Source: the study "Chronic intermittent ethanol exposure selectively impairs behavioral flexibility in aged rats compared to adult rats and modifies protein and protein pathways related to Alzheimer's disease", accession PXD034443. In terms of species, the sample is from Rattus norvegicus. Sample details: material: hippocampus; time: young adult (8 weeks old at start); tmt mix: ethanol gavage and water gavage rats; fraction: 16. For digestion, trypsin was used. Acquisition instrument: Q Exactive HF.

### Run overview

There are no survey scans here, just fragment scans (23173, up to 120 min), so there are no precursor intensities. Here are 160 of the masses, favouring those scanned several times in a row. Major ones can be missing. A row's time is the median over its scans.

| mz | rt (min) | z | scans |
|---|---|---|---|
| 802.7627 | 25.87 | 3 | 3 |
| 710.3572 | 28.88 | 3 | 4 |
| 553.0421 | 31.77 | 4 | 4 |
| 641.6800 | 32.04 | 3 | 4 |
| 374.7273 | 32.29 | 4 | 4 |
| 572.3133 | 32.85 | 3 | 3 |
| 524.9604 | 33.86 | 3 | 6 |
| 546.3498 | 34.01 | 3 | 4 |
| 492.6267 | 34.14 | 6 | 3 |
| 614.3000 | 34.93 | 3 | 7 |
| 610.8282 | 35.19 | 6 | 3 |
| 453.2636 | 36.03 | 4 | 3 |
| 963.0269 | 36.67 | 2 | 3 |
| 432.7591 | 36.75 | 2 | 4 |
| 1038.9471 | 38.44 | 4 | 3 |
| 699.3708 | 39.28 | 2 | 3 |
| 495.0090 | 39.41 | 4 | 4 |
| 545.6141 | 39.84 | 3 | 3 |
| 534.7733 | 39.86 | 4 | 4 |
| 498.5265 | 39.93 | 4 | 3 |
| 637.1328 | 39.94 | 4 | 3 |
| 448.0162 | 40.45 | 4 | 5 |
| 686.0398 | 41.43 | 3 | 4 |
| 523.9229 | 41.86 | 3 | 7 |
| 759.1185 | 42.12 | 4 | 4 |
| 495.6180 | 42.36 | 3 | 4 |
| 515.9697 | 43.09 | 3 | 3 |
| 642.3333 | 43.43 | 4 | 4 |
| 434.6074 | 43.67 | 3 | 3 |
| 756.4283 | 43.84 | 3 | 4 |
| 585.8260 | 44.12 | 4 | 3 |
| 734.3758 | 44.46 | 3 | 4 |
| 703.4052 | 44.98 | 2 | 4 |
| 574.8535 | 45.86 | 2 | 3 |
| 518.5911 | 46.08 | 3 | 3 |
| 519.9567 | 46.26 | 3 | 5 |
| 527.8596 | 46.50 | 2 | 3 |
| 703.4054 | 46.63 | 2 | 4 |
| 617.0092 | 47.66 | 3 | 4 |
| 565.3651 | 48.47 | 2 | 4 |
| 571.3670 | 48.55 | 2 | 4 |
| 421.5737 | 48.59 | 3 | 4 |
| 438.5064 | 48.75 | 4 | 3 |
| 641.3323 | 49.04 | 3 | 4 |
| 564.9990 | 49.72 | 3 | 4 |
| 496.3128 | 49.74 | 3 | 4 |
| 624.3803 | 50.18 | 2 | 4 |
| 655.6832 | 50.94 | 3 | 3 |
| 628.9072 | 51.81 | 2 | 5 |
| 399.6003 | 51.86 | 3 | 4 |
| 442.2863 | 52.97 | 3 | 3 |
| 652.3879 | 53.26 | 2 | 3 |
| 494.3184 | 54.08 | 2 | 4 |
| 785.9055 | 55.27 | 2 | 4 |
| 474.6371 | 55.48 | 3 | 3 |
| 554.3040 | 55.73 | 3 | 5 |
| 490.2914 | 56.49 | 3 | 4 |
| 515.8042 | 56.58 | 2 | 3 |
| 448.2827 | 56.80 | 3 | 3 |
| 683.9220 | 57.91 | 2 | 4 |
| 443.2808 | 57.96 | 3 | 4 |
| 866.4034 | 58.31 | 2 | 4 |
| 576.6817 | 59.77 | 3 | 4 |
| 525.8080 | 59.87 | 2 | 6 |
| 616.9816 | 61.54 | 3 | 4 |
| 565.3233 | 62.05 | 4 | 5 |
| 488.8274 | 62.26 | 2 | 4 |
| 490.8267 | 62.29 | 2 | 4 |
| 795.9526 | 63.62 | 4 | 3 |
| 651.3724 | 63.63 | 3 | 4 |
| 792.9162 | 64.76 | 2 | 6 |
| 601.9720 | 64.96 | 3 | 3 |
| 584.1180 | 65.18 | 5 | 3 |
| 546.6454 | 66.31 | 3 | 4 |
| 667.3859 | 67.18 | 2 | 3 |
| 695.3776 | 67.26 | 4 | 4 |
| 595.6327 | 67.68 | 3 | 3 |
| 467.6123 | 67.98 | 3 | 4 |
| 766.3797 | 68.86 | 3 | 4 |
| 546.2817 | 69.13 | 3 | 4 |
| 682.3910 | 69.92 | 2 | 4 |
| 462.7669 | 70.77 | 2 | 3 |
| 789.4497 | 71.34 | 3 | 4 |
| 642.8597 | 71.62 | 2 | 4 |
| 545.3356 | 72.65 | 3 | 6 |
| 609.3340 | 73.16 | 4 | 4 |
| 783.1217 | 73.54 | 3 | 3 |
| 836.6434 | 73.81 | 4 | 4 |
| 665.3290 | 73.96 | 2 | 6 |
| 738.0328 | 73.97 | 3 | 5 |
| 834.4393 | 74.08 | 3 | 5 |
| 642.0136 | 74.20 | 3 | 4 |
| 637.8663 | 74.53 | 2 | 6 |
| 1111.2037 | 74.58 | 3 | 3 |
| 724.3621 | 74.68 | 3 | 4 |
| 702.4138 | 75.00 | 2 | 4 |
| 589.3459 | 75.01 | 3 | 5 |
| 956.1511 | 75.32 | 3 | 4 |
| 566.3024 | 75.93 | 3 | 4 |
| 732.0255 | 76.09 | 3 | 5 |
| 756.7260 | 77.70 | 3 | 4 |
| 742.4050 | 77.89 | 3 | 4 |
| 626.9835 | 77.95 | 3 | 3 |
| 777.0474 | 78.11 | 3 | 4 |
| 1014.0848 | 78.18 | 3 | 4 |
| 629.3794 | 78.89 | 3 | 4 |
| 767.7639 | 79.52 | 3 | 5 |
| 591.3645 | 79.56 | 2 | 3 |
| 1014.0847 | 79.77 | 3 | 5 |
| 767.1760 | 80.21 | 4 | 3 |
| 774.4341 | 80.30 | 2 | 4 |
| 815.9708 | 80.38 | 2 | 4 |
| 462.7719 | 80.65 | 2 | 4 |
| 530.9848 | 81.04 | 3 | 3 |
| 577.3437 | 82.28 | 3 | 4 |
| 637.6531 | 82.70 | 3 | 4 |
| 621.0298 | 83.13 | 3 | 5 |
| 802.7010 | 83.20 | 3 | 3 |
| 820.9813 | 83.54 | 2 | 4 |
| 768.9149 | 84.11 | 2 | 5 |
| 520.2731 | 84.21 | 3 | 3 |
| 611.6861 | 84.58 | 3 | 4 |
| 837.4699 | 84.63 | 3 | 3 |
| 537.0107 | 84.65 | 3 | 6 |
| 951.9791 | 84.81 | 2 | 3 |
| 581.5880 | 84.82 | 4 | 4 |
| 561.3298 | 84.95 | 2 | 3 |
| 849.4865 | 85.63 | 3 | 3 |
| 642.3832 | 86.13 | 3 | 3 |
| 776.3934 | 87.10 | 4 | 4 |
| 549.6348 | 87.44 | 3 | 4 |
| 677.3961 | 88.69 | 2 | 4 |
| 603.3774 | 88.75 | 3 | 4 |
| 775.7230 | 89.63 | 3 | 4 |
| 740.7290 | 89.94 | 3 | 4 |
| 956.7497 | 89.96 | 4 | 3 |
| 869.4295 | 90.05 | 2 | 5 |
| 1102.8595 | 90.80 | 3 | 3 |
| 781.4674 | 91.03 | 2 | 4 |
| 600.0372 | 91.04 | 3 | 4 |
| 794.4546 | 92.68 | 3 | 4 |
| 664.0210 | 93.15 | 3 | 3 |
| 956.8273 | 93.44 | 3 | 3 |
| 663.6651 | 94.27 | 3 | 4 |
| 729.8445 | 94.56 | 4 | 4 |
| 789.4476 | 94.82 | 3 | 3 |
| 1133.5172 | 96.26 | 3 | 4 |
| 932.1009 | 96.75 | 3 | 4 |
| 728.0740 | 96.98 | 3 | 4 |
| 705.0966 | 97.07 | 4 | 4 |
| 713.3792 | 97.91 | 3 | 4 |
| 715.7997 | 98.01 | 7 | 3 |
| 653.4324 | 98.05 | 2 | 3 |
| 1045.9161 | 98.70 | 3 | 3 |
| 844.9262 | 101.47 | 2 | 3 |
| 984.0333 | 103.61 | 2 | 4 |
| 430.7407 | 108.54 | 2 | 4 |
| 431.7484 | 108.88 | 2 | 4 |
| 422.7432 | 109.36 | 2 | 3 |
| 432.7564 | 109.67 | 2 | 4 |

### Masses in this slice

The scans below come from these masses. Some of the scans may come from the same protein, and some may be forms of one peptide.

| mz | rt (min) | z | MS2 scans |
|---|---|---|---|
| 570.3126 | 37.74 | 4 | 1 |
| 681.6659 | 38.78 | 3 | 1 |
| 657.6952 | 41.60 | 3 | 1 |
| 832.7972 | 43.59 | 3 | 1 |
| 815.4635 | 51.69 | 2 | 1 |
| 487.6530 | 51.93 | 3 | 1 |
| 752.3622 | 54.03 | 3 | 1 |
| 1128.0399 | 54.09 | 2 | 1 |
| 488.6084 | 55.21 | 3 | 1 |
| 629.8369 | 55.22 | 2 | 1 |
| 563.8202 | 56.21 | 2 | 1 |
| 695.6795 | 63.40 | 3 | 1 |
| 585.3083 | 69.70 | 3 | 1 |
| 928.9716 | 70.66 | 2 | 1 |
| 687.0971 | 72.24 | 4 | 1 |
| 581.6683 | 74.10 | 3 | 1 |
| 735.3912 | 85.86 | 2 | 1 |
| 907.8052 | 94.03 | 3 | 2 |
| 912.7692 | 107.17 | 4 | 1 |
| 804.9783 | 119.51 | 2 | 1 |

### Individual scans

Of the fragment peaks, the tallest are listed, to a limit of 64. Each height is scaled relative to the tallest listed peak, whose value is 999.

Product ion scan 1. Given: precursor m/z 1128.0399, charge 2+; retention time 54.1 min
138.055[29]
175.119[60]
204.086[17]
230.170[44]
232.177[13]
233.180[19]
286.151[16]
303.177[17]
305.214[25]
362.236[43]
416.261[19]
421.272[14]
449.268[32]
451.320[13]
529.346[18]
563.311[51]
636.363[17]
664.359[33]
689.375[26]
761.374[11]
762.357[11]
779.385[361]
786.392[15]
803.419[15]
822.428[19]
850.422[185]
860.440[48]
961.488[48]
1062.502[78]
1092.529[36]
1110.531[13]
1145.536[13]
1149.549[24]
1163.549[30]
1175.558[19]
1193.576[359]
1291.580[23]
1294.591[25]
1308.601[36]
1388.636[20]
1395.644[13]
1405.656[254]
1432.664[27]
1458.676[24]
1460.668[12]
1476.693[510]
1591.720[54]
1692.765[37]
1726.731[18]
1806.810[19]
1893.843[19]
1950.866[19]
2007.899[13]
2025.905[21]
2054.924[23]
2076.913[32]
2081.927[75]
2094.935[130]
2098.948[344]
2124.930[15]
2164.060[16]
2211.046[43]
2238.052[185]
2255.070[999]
Putative peptide: [TMTpro]-GSNTDAPDTMTGNC[Carbamidomethyl]LLQR (secure, 99%)
Source protein: Ankyrin repeat and FYVE domain containing 1 (Ankfy1, A0A8I5Y6Q8)
Fragment matches: 175.119 [y1]; 286.151 [y2-NH3]; 303.177 [y2]; 305.214 [whole tag]; 362.236 [b1]; 416.261 [y3]; 421.272 [a2]; 449.268 [b2]; 529.346 [y4]; 563.311 [b3]; 636.363 [a4]; 664.359 [b4]; 689.375 [y5]; 761.374 [b5-H2O]; 762.357 [b5-NH3]; 779.385 [b5]; 786.392 [y6-NH3]; 803.419 [y6]; 822.428 [a6]; 850.422 [b6]; 860.440 [y7]; 961.488 [y8]; 1062.502 [b8]; 1092.529 [y9]; 1145.536 [b9-H2O]; 1163.549 [b9]; 1175.558 [y10-H2O]; 1193.576 [y10]; 1291.580 [y11-NH3]; 1294.591 [b10]; 1308.601 [y11]; 1388.636 [y12-NH3]; 1395.644 [b11]; 1405.656 [y12]; 1458.676 [y13-H2O]; 1476.693 [y13]; 1591.720 [y14]; 1692.765 [y15]; 1726.731 [b14]; 1806.810 [y16]; 1893.843 [y17]; 2255.070 [prec]

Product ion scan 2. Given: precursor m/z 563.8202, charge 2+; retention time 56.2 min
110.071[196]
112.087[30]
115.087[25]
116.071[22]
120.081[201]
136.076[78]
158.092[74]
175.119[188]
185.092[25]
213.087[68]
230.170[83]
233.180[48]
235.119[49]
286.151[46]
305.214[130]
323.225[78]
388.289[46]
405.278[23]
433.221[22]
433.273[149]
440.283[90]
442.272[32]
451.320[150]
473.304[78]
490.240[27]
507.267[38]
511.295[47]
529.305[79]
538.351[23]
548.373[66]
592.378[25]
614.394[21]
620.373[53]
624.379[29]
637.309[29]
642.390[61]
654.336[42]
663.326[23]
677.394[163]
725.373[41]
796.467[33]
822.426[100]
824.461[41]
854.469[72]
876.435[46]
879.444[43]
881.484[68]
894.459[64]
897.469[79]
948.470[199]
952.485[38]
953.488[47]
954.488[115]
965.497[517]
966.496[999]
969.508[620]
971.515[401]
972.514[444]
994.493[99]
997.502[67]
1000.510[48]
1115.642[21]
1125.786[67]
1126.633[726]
Putative peptide: [TMTpro]-PAFGFGAR (probable, 90%)
Source protein: Copine-6 (Cpne6, A6KH05)
Fragment matches: 112.087 [imm. R-NH3]; 120.081 [imm. F]; 158.092 [y1-NH3]; 175.119 [y1]; 286.151 [y3-NH3]; 305.214 [whole tag]; 433.221 [y4-NH3]; 473.304 [b2]; 490.240 [y5-NH3]; 507.267 [y5]; 592.378 [a3]; 620.373 [b3]; 637.309 [y6-NH3]; 654.336 [y6]; 677.394 [b4]; 725.373 [y7]; 796.467 [a5]; 824.461 [b5]; 881.484 [b6]; 1126.633 [prec]

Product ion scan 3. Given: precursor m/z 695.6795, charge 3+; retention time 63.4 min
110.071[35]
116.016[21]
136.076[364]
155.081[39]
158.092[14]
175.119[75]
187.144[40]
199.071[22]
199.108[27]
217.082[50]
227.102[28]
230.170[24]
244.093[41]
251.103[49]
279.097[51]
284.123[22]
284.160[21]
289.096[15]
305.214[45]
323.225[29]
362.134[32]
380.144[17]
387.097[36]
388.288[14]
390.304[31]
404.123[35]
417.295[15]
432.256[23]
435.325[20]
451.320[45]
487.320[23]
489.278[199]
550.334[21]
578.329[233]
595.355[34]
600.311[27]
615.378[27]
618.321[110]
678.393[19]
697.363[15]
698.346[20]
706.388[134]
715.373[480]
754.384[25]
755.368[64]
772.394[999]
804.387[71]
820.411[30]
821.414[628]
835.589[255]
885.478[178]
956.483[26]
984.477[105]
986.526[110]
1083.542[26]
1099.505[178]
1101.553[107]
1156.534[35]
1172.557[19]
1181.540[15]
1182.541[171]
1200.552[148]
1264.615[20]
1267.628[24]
Putative peptide: [TMTpro]-LC[Carbamidomethyl]QDYDTIGPEGGSLR (secure, 99%)
Source protein: Ankyrin 1 (Ank1, A0A8I5ZJ94)
Fragment matches: 136.076 [imm. Y]; 155.081 [int. GP]; 158.092 [y1-NH3]; 175.119 [y1]; 199.071 [int. DT-H2O]; 199.108 [int. PE-CO]; 217.082 [int. DT]; 227.102 [int. PE]; 244.093 [int. QD]; 251.103 [int. DY-CO]; 279.097 [int. DY]; 284.123 [int. GPE]; 289.096 [int. C[Carbamidomethyl]Q]; 305.214 [whole tag]; 362.134 [int. YDT-H2O]; 380.144 [int. YDT]; 390.304 [a1]; 404.123 [int. C[Carbamidomethyl]QD]; 432.256 [y4]; 489.278 [y5]; 550.334 [a2]; 578.329 [b2]; 600.311 [y6-H2O]; 618.321 [y6]; 678.393 [a3]; 697.363 [y7-H2O]; 698.346 [y7-NH3]; 706.388 [b3]; 715.373 [y7]; 754.384 [y8-H2O]; 755.368 [y8-NH3]; 772.394 [y8]; 804.387 [b4-NH3]; 821.414 [b4]; 885.478 [y9]; 956.483 [a5]; 984.477 [b5]; 986.526 [y10]; 1083.542 [y11-H2O]; 1099.505 [b6]; 1101.553 [y11]; 1172.557 [a7]; 1182.541 [b7-H2O]; 1200.552 [b7]; 1264.615 [y12]

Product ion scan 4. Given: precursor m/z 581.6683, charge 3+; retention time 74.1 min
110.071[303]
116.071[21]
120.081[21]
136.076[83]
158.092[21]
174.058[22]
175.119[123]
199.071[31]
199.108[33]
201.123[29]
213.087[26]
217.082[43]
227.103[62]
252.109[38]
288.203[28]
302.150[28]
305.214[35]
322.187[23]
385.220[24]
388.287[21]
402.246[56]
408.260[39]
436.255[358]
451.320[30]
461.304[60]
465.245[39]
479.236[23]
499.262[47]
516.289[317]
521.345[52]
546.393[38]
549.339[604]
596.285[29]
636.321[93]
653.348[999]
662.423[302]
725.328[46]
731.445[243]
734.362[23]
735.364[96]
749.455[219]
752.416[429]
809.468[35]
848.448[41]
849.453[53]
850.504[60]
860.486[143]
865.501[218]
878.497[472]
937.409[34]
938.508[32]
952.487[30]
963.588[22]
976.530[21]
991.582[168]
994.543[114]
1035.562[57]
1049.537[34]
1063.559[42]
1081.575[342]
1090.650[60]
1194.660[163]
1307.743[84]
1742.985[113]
Putative peptide: [TMTpro]-MIISELVHNNLR (secure, 99%)
Source protein: Adhesion G protein-coupled receptor L1 (Adgrl1, O88917) (or a close relative)
Fragment matches: 110.071 [imm. H]; 158.092 [y1-NH3]; 175.119 [y1]; 199.071 [int. SE-H2O]; 201.123 [int. IS]; 217.082 [int. SE]; 252.109 [int. HN]; 288.203 [y2]; 305.214 [whole tag]; 385.220 [y3-NH3]; 402.246 [y3]; 408.260 [a1]; 436.255 [b1]; 479.236 [int. HNNL]; 499.262 [y4-NH3]; 516.289 [y4]; 521.345 [a2]; 549.339 [b2]; 636.321 [y5-NH3]; 653.348 [y5]; 662.423 [b3]; 731.445 [b4-H2O]; 749.455 [b4]; 752.416 [y6]; 850.504 [a5]; 860.486 [b5-H2O]; 865.501 [y7]; 878.497 [b5]; 963.588 [a6]; 976.530 [y8-H2O]; 991.582 [b6]; 994.543 [y8]; 1063.559 [y9-H2O]; 1081.575 [y9]; 1090.650 [b7]; 1194.660 [y10]; 1307.743 [y11]; 1742.985 [prec]

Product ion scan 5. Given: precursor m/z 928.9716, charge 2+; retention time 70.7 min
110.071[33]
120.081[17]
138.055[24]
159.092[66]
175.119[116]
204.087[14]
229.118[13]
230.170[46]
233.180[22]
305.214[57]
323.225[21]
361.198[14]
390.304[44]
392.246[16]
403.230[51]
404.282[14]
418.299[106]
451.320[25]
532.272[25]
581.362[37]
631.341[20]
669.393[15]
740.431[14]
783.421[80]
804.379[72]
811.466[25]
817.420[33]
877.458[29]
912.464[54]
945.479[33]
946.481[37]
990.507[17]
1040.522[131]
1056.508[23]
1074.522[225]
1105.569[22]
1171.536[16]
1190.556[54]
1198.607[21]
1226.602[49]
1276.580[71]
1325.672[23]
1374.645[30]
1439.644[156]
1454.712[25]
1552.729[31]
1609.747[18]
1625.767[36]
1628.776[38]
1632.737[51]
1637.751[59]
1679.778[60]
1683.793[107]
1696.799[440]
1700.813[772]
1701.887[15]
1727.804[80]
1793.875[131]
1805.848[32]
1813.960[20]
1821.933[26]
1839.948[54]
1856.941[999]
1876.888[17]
Putative peptide: [TMTpro]-LYSDEQWVEVER (secure, 99%)
Source protein: Copine-6 (Cpne6, A6KH05)
Fragment matches: 159.092 [imm. W]; 175.119 [y1]; 305.214 [whole tag]; 390.304 [a1]; 403.230 [y3]; 418.299 [b1]; 532.272 [y4]; 581.362 [b2]; 631.341 [y5]; 783.421 [b4]; 817.420 [y6]; 912.464 [b5]; 945.479 [y7]; 946.481 [y7 isotope]; 1040.522 [b6]; 1056.508 [y8-H2O]; 1074.522 [y8]; 1171.536 [y9-H2O]; 1198.607 [a7]; 1226.602 [b7]; 1276.580 [y10]; 1325.672 [b8]; 1439.644 [y11]; 1454.712 [b9]; 1856.941 [prec]

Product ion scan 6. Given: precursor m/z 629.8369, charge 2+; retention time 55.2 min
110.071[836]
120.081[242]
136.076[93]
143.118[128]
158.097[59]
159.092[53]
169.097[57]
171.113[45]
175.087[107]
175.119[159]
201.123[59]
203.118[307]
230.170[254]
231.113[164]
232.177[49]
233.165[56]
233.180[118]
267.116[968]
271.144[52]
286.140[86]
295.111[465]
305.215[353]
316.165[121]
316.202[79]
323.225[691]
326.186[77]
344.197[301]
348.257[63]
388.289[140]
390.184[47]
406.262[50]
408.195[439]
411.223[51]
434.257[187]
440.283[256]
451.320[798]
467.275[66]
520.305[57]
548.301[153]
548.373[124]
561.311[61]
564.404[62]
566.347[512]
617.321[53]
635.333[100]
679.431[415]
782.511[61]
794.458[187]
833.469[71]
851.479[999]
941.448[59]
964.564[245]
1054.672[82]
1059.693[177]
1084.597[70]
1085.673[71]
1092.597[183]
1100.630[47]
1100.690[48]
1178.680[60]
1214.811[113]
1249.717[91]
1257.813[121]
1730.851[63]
Putative peptide: M[Oxidation]FIGDLDK[TMTpro] (secure, 99%)
Source protein: Protein Shroom2 (Shroom2, Q7TP36)
Fragment matches: 120.081 [imm. F]; 143.118 [int. IG-CO]; 171.113 [int. IG]; 231.113 [b2-CH4SO]; 267.116 [a2]; 286.140 [int. IGD]; 295.111 [b2]; 305.215 [whole tag]; 344.197 [b3-CH4SO]; 390.184 [b3-H2O]; 408.195 [b3]; 451.320 [y1]; 566.347 [y2]; 679.431 [y3]; 794.458 [y4]; 833.469 [y5-H2O]; 851.479 [y5]; 964.564 [y6]

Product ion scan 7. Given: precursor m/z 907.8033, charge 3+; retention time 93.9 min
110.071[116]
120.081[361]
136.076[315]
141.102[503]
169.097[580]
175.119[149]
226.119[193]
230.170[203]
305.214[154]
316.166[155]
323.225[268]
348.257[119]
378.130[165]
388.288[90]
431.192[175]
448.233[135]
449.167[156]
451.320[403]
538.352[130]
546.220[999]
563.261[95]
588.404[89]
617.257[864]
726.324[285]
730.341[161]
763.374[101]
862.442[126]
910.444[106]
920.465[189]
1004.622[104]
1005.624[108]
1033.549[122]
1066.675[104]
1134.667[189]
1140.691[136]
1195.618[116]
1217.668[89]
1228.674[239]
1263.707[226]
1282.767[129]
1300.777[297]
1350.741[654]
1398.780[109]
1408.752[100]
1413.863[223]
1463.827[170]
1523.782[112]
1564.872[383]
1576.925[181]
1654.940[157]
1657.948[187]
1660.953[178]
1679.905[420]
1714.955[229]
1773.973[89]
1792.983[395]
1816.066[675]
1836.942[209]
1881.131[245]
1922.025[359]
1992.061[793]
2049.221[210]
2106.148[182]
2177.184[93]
Putative peptide: DK[TMTpro]DQEIIAVDEWIVFQSPER (favoured, 75%)
Source protein: ATP-dependent DNA/RNA helicase DHX36 (Dhx36, D4A2Z8), if the peptide is right
Fragment matches: 120.081 [imm. F]; 175.119 [y1]; 305.214 [whole tag]; 763.374 [y6]; 862.442 [y7]; 920.465 [b5]; 1033.549 [b6]; 1217.668 [b8]

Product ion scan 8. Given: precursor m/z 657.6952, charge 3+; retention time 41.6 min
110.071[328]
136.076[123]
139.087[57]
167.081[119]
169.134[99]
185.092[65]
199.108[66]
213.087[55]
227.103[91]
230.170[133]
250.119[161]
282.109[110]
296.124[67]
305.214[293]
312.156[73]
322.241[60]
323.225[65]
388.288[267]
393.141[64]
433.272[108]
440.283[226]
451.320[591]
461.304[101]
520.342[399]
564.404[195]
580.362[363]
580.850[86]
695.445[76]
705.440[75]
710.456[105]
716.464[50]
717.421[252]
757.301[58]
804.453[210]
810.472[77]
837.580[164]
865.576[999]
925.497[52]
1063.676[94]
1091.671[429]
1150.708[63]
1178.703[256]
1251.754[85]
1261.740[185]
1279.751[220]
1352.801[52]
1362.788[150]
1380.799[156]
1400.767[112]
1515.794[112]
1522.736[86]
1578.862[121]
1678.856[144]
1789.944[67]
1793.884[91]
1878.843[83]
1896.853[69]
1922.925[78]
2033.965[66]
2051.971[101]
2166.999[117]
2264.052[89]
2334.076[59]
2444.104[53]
Putative peptide: SK[TMTpro]PVDGGTDDMIK[TMTpro] (probable, 90%)
Source protein: GRIP and coiled-coil domain-containing protein 2 (Gcc2, D3ZZL9)
Fragment matches: 305.214 [whole tag]; 451.320 [y1]; 520.342 [b2]; 564.404 [y2]; 695.445 [y3]; 716.464 [b4]; 810.472 [y4]; 925.497 [y5]

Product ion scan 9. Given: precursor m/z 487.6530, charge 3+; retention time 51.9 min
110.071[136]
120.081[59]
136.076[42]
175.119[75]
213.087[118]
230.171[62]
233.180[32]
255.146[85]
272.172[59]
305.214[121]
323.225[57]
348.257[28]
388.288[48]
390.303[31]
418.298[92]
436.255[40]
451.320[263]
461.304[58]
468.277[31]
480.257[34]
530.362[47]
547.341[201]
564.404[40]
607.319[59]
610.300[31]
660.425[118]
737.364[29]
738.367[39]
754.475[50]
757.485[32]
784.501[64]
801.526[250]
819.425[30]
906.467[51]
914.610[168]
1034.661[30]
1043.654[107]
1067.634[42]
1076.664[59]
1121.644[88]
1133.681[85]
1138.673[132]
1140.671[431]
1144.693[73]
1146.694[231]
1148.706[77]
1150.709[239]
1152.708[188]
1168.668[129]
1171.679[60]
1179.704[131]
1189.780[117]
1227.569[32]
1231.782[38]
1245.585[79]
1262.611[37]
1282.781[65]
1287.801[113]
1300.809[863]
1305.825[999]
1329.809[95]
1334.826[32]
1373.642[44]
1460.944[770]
Putative peptide: [TMTpro]-LEIPK[TMTpro]PR (secure, 99%)
Source protein: AN1-type zinc finger protein 1 (Zfand1, A6IH39)
Fragment matches: 175.119 [y1]; 255.146 [y2-NH3]; 272.172 [y2]; 305.214 [whole tag]; 390.303 [a1]; 418.298 [b1]; 547.341 [b2]; 660.425 [b3]; 757.485 [b4]; 784.501 [y4-NH3]; 801.526 [y4]; 914.610 [y5]; 1043.654 [y6]; 1189.780 [b5]; 1460.944 [prec]

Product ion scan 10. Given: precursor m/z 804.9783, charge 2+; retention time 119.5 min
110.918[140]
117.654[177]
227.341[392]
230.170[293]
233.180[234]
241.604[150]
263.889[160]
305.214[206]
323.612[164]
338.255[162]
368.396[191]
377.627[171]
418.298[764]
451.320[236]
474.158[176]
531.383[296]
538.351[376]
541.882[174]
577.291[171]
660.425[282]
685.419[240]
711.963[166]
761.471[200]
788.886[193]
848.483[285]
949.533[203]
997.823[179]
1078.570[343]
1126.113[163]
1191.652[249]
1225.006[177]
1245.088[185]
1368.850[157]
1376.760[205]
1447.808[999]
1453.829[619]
Putative peptide: [TMTpro]-LIETYFSK[TMTpro] (secure, 99%)
Source protein: Myelin proteolipid protein (Plp1, P60203)
Fragment matches: 305.214 [whole tag]; 418.298 [b1]; 451.320 [y1]; 531.383 [b2]; 538.351 [y2]; 660.425 [b3]; 685.419 [y3]; 761.471 [b4]; 848.483 [y4]; 949.533 [y5]; 1078.570 [y6]; 1191.652 [y7]

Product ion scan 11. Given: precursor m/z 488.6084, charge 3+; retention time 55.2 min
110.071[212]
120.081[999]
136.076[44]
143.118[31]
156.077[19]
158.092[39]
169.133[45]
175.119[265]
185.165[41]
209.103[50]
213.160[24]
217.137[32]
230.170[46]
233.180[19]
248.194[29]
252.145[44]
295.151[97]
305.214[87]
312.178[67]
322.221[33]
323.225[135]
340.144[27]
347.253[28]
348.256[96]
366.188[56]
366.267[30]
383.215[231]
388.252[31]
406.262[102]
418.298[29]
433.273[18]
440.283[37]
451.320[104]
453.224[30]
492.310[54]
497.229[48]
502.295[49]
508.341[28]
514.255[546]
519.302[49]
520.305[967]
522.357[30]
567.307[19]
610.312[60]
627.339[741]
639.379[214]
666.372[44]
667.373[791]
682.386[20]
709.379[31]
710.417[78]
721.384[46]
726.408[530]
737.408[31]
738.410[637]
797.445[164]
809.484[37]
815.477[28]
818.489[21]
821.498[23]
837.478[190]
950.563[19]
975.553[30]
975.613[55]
Putative peptide: [TMTpro]-TNFAVLMAHR (secure, 99%)
Source protein: Adhesion G protein-coupled receptor L1 (Adgrl1, O88917)
Fragment matches: 110.071 [imm. H]; 120.081 [imm. F]; 158.092 [y1-NH3]; 175.119 [y1]; 185.165 [int. VL-CO]; 209.103 [int. AH]; 213.160 [int. VL]; 295.151 [y2-NH3]; 305.214 [whole tag]; 312.178 [y2]; 340.144 [int. MAH]; 366.188 [y3-NH3]; 383.215 [y3]; 406.262 [b1]; 492.310 [a2]; 497.229 [y4-NH3]; 502.295 [b2-H2O]; 514.255 [y4]; 520.305 [b2]; 610.312 [y5-NH3]; 627.339 [y5]; 639.379 [a3]; 667.373 [b3]; 709.379 [y6-NH3]; 710.417 [a4]; 721.384 [b4-NH3]; 726.408 [y6]; 738.410 [b4]; 797.445 [y7]; 809.484 [a5]; 837.478 [b5]; 950.563 [b6]

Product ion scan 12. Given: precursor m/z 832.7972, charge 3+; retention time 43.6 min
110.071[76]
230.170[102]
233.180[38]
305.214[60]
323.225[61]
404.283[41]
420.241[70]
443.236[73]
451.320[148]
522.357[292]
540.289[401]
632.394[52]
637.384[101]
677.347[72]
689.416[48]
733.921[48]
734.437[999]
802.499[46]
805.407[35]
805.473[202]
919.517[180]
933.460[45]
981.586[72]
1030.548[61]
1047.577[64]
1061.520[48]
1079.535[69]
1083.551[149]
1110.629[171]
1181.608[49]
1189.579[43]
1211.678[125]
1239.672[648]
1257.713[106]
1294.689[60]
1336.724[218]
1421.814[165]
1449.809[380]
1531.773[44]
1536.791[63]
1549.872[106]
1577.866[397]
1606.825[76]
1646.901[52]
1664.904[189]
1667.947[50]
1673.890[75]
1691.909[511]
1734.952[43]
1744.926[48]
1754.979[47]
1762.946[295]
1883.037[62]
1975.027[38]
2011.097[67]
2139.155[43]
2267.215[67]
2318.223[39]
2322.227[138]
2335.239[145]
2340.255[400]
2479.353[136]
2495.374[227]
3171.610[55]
Putative peptide: [TMTpro]-DK[TMTpro]EEEPLQNAPDAK[TMTpro] (secure, 99%)
Source protein: Phosphatidylinositol 4-phosphate 5-kinase type-1 beta (Pip5k1b, Q5CZZ9)
Fragment matches: 305.214 [whole tag]; 420.241 [b1]; 451.320 [y1]; 522.357 [y2]; 637.384 [y3]; 734.437 [y4]; 805.473 [y5]; 919.517 [y6]; 981.586 [b3]; 1030.548 [y7-NH3]; 1047.577 [y7]; 1110.629 [b4]; 1211.678 [a5]; 1239.672 [b5]; 1257.713 [y9]; 1336.724 [b6]; 1421.814 [a7]; 1449.809 [b7]; 1549.872 [a8]; 1577.866 [b8]; 1673.890 [b9-H2O]; 1691.909 [b9]; 1734.952 [a10]; 1744.926 [b10-H2O]; 1762.946 [b10]; 1975.027 [b12]

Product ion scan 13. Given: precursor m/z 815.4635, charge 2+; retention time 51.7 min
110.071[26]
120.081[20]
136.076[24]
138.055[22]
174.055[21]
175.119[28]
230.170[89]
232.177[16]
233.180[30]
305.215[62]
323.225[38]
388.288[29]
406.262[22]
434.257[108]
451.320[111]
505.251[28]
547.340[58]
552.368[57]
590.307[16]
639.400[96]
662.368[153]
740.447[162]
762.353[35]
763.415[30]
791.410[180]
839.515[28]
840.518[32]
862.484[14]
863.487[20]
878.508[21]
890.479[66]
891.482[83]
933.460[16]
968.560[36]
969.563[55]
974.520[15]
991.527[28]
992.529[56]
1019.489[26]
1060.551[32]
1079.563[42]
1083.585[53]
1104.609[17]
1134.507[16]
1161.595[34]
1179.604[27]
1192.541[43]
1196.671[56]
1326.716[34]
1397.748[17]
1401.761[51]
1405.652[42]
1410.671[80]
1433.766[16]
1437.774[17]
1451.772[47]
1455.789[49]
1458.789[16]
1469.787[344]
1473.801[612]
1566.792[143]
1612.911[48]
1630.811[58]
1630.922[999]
Putative peptide: [TMTpro]-ELDEVTSTK[TMTpro] (secure, 99%)
Source protein: GRIP and coiled-coil domain-containing protein 2 (Gcc2, D3ZZL9)
Fragment matches: 305.215 [whole tag]; 406.262 [a1]; 434.257 [b1]; 451.320 [y1]; 547.340 [b2]; 552.368 [y2]; 639.400 [y3]; 662.368 [b3]; 740.447 [y4]; 763.415 [a4]; 791.410 [b4]; 839.515 [y5]; 862.484 [a5]; 890.479 [b5]; 968.560 [y6]; 991.527 [b6]; 1060.551 [b7-H2O]; 1083.585 [y7]; 1161.595 [b8-H2O]; 1179.604 [b8]; 1196.671 [y8]

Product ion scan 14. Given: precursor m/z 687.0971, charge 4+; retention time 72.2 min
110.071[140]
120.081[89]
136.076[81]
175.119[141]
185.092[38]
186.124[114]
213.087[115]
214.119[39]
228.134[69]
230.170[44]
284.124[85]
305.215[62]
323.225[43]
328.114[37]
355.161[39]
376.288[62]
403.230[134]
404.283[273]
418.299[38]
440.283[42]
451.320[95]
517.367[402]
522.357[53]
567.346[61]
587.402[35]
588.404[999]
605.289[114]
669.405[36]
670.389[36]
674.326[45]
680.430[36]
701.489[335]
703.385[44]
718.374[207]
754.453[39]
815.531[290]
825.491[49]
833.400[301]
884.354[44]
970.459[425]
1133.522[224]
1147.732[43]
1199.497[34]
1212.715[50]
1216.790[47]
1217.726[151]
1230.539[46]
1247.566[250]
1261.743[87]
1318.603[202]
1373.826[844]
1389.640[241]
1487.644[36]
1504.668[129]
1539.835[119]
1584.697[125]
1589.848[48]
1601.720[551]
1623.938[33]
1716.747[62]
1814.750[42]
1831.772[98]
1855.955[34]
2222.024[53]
Putative peptide: [TMTpro]-VIAINVDDPDAANYHDISDVER (secure, 99%)
Source protein: inorganic diphosphatase (Ppa1, Q499R7)
Fragment matches: 110.071 [imm. H]; 136.076 [imm. Y]; 175.119 [y1]; 185.092 [int. DP-CO]; 186.124 [int. NV-CO]; 213.087 [int. DP]; 214.119 [int. NV]; 228.134 [int. IN]; 284.124 [int. PDA]; 305.215 [whole tag]; 328.114 [int. DDP]; 355.161 [int. PDAA]; 376.288 [a1]; 403.230 [y3]; 404.283 [b1]; 517.367 [b2]; 588.404 [b3]; 605.289 [y5]; 701.489 [b4]; 718.374 [y6]; 815.531 [b5]; 833.400 [y7]; 970.459 [y8]; 1133.522 [y9]; 1230.539 [y10-NH3]; 1247.566 [y10]; 1318.603 [y11]; 1389.640 [y12]; 1487.644 [y13-NH3]; 1504.668 [y13]; 1584.697 [y14-NH3]; 1601.720 [y14]; 1716.747 [y15]; 1814.750 [y16-NH3]; 1831.772 [y16]

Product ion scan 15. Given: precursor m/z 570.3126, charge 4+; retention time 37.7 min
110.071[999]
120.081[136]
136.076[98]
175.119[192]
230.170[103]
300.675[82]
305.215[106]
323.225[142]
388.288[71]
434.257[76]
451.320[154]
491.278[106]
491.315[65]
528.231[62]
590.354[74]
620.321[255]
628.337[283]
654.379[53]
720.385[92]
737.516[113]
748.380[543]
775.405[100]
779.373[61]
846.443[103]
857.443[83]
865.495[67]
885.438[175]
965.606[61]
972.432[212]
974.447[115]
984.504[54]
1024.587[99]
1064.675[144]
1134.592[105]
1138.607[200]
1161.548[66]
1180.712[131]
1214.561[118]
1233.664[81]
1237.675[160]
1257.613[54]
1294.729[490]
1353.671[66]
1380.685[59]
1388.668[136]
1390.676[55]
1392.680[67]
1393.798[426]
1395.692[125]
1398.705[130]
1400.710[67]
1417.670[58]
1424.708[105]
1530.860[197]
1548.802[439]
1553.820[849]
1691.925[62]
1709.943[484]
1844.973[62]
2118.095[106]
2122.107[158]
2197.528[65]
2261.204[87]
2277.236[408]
Putative peptide: [TMTpro]-EGEQHVDDVSSALK[TMTpro]R (secure, 99%)
Source protein: Arf-GAP with Rho-GAP domain, ANK repeat and PH domain-containing protein 1 (Arap1, A0A8I6AQA1)
Fragment matches: 110.071 [imm. H]; 175.119 [y1]; 305.215 [whole tag]; 434.257 [b1]; 491.278 [b2]; 590.354 [y8++]; 620.321 [b3]; 720.385 [a4]; 748.380 [b4]; 857.443 [a5]; 885.438 [b5]; 965.606 [y6]; 984.504 [b6]; 1064.675 [y7]; 1214.561 [b8]; 1294.729 [y9]; 1393.798 [y10]; 1530.860 [y11]; 1844.973 [y14]

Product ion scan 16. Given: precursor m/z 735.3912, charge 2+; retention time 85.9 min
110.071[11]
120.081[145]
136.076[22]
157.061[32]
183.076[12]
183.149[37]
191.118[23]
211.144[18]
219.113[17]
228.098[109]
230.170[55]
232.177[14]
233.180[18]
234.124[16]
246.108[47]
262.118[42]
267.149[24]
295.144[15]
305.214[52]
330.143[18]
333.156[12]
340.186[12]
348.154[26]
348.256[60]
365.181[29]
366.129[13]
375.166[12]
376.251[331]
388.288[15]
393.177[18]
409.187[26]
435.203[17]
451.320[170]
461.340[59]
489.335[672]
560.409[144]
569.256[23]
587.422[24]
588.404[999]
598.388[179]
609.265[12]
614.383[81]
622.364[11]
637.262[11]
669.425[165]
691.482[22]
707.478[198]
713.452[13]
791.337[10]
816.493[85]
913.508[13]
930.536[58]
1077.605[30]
Putative peptide: SSAFFNFAFK[TMTpro] (secure, 99%)
Source protein: Mast/stem cell growth factor receptor (Kit, Q63116)
Fragment matches: 120.081 [imm. F]; 157.061 [b2-H2O]; 228.098 [b3-H2O]; 246.108 [b3]; 305.214 [whole tag]; 333.156 [int. NFA]; 365.181 [a4]; 375.166 [b4-H2O]; 393.177 [b4]; 409.187 [int. FFN]; 451.320 [y1]; 598.388 [y2]; 637.262 [b6-NH3]; 669.425 [y3]; 816.493 [y4]; 913.508 [y5-NH3]; 930.536 [y5]; 1077.605 [y6]

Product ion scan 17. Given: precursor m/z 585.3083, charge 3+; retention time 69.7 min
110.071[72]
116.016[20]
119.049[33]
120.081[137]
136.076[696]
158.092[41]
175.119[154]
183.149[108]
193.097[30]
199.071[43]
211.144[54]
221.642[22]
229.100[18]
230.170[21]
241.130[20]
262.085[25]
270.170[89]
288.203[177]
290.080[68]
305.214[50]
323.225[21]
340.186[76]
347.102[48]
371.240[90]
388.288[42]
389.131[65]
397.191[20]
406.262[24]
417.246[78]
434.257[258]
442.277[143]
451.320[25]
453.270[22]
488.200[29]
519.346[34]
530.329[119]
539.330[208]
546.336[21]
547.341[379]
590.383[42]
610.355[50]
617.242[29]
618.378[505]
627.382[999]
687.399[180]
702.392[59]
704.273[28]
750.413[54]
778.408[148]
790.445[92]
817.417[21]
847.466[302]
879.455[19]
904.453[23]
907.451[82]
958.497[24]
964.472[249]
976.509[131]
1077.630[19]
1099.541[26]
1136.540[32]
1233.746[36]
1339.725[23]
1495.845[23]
Putative peptide: [TMTpro]-ELAC[Carbamidomethyl]EGYPIELR (secure, 99%)
Source protein: Adhesion G protein-coupled receptor L1 (Adgrl1, O88917)
Fragment matches: 136.076 [imm. Y]; 158.092 [y1-NH3]; 175.119 [y1]; 183.149 [int. PI-CO]; 211.144 [int. PI]; 262.085 [int. C[Carbamidomethyl]E-CO]; 288.203 [y2]; 290.080 [int. C[Carbamidomethyl]E]; 305.214 [whole tag]; 340.186 [int. PIE]; 347.102 [int. C[Carbamidomethyl]EG]; 406.262 [a1]; 417.246 [y3]; 434.257 [b1]; 453.270 [int. PIEL]; 519.346 [a2]; 530.329 [y4]; 547.341 [b2]; 590.383 [a3]; 610.355 [y5-NH3]; 618.378 [b3]; 627.382 [y5]; 750.413 [a4]; 778.408 [b4]; 790.445 [y6]; 847.466 [y7]; 879.455 [a5]; 907.451 [b5]; 958.497 [y8-H2O]; 964.472 [b6]; 976.509 [y8]; 1136.540 [y9]

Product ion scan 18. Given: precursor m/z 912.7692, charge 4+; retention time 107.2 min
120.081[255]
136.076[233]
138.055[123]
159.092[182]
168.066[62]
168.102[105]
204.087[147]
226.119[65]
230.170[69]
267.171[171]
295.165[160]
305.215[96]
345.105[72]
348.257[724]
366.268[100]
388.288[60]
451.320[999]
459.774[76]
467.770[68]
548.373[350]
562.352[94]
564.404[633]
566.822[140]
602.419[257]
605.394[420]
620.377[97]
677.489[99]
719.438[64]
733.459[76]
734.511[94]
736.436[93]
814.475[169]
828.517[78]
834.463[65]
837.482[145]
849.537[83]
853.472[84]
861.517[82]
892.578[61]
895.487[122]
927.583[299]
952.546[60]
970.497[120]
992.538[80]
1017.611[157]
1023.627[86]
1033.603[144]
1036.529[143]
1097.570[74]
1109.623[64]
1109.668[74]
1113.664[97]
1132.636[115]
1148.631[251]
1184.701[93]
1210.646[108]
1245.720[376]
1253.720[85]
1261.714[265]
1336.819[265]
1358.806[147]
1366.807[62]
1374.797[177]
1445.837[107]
Putative peptide: [TMTpro]-LAIPEVWASLAEAEGQATAVPLSFSQLLK[TMTpro] (probable, 90%)
Source protein: tRNA (32-2'-O)-methyltransferase regulator THADA (Thada, A0ABK0L617)
Fragment matches: 120.081 [imm. F]; 159.092 [imm. W]; 305.215 [whole tag]; 451.320 [y1]; 564.404 [y2]; 602.419 [b3]; 677.489 [y3]; 828.517 [b5]; 892.578 [y5]; 927.583 [b6]; 1113.664 [b7]; 1132.636 [y19++]; 1184.701 [b8]; 1253.720 [b9-H2O]; 1336.819 [y9]; 1366.807 [b10-H2O]

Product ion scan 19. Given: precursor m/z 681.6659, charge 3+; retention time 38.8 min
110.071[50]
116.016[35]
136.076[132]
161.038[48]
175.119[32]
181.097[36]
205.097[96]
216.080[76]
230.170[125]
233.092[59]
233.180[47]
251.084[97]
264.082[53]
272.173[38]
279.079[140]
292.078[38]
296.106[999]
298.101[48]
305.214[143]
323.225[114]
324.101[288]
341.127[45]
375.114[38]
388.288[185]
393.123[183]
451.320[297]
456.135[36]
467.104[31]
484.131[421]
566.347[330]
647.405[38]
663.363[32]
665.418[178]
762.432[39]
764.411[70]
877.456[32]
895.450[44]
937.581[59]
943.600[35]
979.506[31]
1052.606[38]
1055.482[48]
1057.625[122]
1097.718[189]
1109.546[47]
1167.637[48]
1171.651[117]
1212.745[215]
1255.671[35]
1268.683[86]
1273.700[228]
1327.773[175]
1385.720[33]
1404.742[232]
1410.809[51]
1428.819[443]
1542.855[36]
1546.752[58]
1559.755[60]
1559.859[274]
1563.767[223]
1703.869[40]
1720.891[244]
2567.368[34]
Putative peptide: C[Carbamidomethyl]YC[Carbamidomethyl]MTDDK[TMTpro]VDK[TMTpro] (secure, 99%)
Source protein: Ankyrin 1 (Ank1, A0A8I5ZJ94)
Fragment matches: 136.076 [imm. Y]; 264.082 [int. C[Carbamidomethyl]M-CO]; 292.078 [int. C[Carbamidomethyl]M]; 296.106 [a2]; 305.214 [whole tag]; 324.101 [b2]; 375.114 [int. C[Carbamidomethyl]MT-H2O]; 393.123 [int. C[Carbamidomethyl]MT]; 451.320 [y1]; 456.135 [a3]; 484.131 [b3]; 566.347 [y2]; 647.405 [y3-H2O]; 663.363 [int. DDK[TMTpro]]; 665.418 [y3]; 762.432 [int. DDK[TMTpro]V]; 764.411 [int. TDDK[TMTpro]]; 1097.718 [y4]; 1212.745 [y5]; 1327.773 [y6]; 1410.809 [y7-H2O]; 1428.819 [y7]; 1559.859 [y8]

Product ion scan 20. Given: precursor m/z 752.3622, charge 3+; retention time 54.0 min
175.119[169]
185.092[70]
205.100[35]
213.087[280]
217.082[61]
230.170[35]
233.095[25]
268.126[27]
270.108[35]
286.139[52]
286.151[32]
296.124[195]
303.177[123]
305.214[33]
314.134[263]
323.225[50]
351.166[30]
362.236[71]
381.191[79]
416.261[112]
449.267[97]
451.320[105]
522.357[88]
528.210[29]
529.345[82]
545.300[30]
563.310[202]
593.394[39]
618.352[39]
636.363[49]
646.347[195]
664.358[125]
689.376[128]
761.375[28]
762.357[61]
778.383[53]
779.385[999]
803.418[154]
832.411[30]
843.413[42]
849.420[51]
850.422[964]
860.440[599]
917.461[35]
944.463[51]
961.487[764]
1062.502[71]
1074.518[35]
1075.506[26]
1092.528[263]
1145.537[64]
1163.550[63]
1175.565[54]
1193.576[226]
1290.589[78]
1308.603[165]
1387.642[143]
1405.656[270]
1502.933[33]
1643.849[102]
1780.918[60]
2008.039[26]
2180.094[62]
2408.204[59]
Same neutral mass as scan 1, at another charge and at about the same time. Recurring here: that scan's y5, y6, y7, y8, y9, y10, y11 and y12.
Putative peptide: [TMTpro]-GSNTDAPDTMTGNC[Carbamidomethyl]LLQR (secure, 99%)
Source protein: Ankyrin repeat and FYVE domain containing 1 (Ankfy1, A0A8I5Y6Q8)
Fragment matches: 175.119 [y1]; 185.092 [int. PD-CO]; 205.100 [int. TM-CO]; 213.087 [int. PD]; 217.082 [int. TD]; 233.095 [int. TM]; 286.151 [y2-NH3]; 296.124 [int. PDT-H2O]; 303.177 [y2]; 305.214 [whole tag]; 314.134 [int. PDT]; 362.236 [b1]; 416.261 [y3]; 449.267 [b2]; 529.345 [y4]; 545.300 [b3-H2O]; 563.310 [b3]; 636.363 [a4]; 646.347 [b4-H2O]; 664.358 [b4]; 689.376 [y5]; 761.375 [b5-H2O]; 762.357 [b5-NH3]; 779.385 [b5]; 803.418 [y6]; 832.411 [b6-H2O]; 843.413 [y7-NH3]; 850.422 [b6]; 860.440 [y7]; 944.463 [y8-NH3]; 961.487 [y8]; 1062.502 [b8]; 1074.518 [y9-H2O]; 1075.506 [y9-NH3]; 1092.528 [y9]; 1145.537 [b9-H2O]; 1163.550 [b9]; 1175.565 [y10-H2O]; 1193.576 [y10]; 1290.589 [y11-H2O]; 1308.603 [y11]; 1387.642 [y12-H2O]; 1405.656 [y12]

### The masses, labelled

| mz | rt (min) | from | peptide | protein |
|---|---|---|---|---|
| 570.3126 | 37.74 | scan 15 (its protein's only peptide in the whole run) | [TMTpro]-EGEQHVDDVSSALK[TMTpro]R | Arap1 (rests on one peptide) |
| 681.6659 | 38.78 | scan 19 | C[Carbamidomethyl]YC[Carbamidomethyl]MTDDK[TMTpro]VDK[TMTpro] | Ank1 |
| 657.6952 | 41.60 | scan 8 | SK[TMTpro]PVDGGTDDMIK[TMTpro] | Gcc2 |
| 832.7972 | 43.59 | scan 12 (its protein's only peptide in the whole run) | [TMTpro]-DK[TMTpro]EEEPLQNAPDAK[TMTpro] | Pip5k1b (rests on one peptide) |
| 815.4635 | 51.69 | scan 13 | [TMTpro]-ELDEVTSTK[TMTpro] | Gcc2 |
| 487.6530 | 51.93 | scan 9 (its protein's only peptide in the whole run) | [TMTpro]-LEIPK[TMTpro]PR | Zfand1 (rests on one peptide) |
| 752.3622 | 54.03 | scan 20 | [TMTpro]-GSNTDAPDTMTGNC[Carbamidomethyl]LLQR | Ankfy1 |
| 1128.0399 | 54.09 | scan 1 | [TMTpro]-GSNTDAPDTMTGNC[Carbamidomethyl]LLQR | Ankfy1 |
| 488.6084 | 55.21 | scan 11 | [TMTpro]-TNFAVLMAHR | Adgrl1 |
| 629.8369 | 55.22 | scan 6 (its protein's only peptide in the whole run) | M[Oxidation]FIGDLDK[TMTpro] | Shroom2 (rests on one peptide) |
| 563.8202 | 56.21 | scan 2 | [TMTpro]-PAFGFGAR | Cpne6 |
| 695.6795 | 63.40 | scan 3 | [TMTpro]-LC[Carbamidomethyl]QDYDTIGPEGGSLR | Ank1 |
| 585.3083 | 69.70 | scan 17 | [TMTpro]-ELAC[Carbamidomethyl]EGYPIELR | Adgrl1 |
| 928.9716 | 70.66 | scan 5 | [TMTpro]-LYSDEQWVEVER | Cpne6 |
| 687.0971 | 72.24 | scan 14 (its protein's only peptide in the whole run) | [TMTpro]-VIAINVDDPDAANYHDISDVER | Ppa1 (rests on one peptide) |
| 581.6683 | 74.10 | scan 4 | [TMTpro]-MIISELVHNNLR | Adgrl1 (or a close relative) |
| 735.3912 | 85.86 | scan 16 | SSAFFNFAFK[TMTpro] | Kit |
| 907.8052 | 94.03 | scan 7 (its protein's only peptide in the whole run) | DK[TMTpro]DQEIIAVDEWIVFQSPER (uncertain) | Dhx36, if the peptide is right (rests on one peptide) |
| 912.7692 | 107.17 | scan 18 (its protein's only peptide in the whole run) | [TMTpro]-LAIPEVWASLAEAEGQATAVPLSFSQLLK[TMTpro] | Thada (rests on one peptide) |
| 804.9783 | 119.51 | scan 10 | [TMTpro]-LIETYFSK[TMTpro] | Plp1 |

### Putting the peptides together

- Scans 2 and 5: 2 peptides of Copine-6 (Cpne6, A6KH05). These scans cover residues 48-59 and 358-365 of its 557 residues.
- Scans 3 and 19: 2 peptides of Ankyrin 1 (Ank1, A0A8I5ZJ94). These scans cover residues 1110-1125 and 1299-1309 of its 1908 residues.
- Scans 4, 11 and 17: 3 peptides of Adhesion G protein-coupled receptor L1 (Adgrl1, O88917). These scans cover residues 38-49, 838-847 and 1326-1337 of its 1515 residues. 1 of the peptides could also come from a close relative.
- Scans 8 and 13: 2 peptides of GRIP and coiled-coil domain-containing protein 2 (Gcc2, D3ZZL9). These scans cover residues 59-71 and 836-844 of its 1679 residues.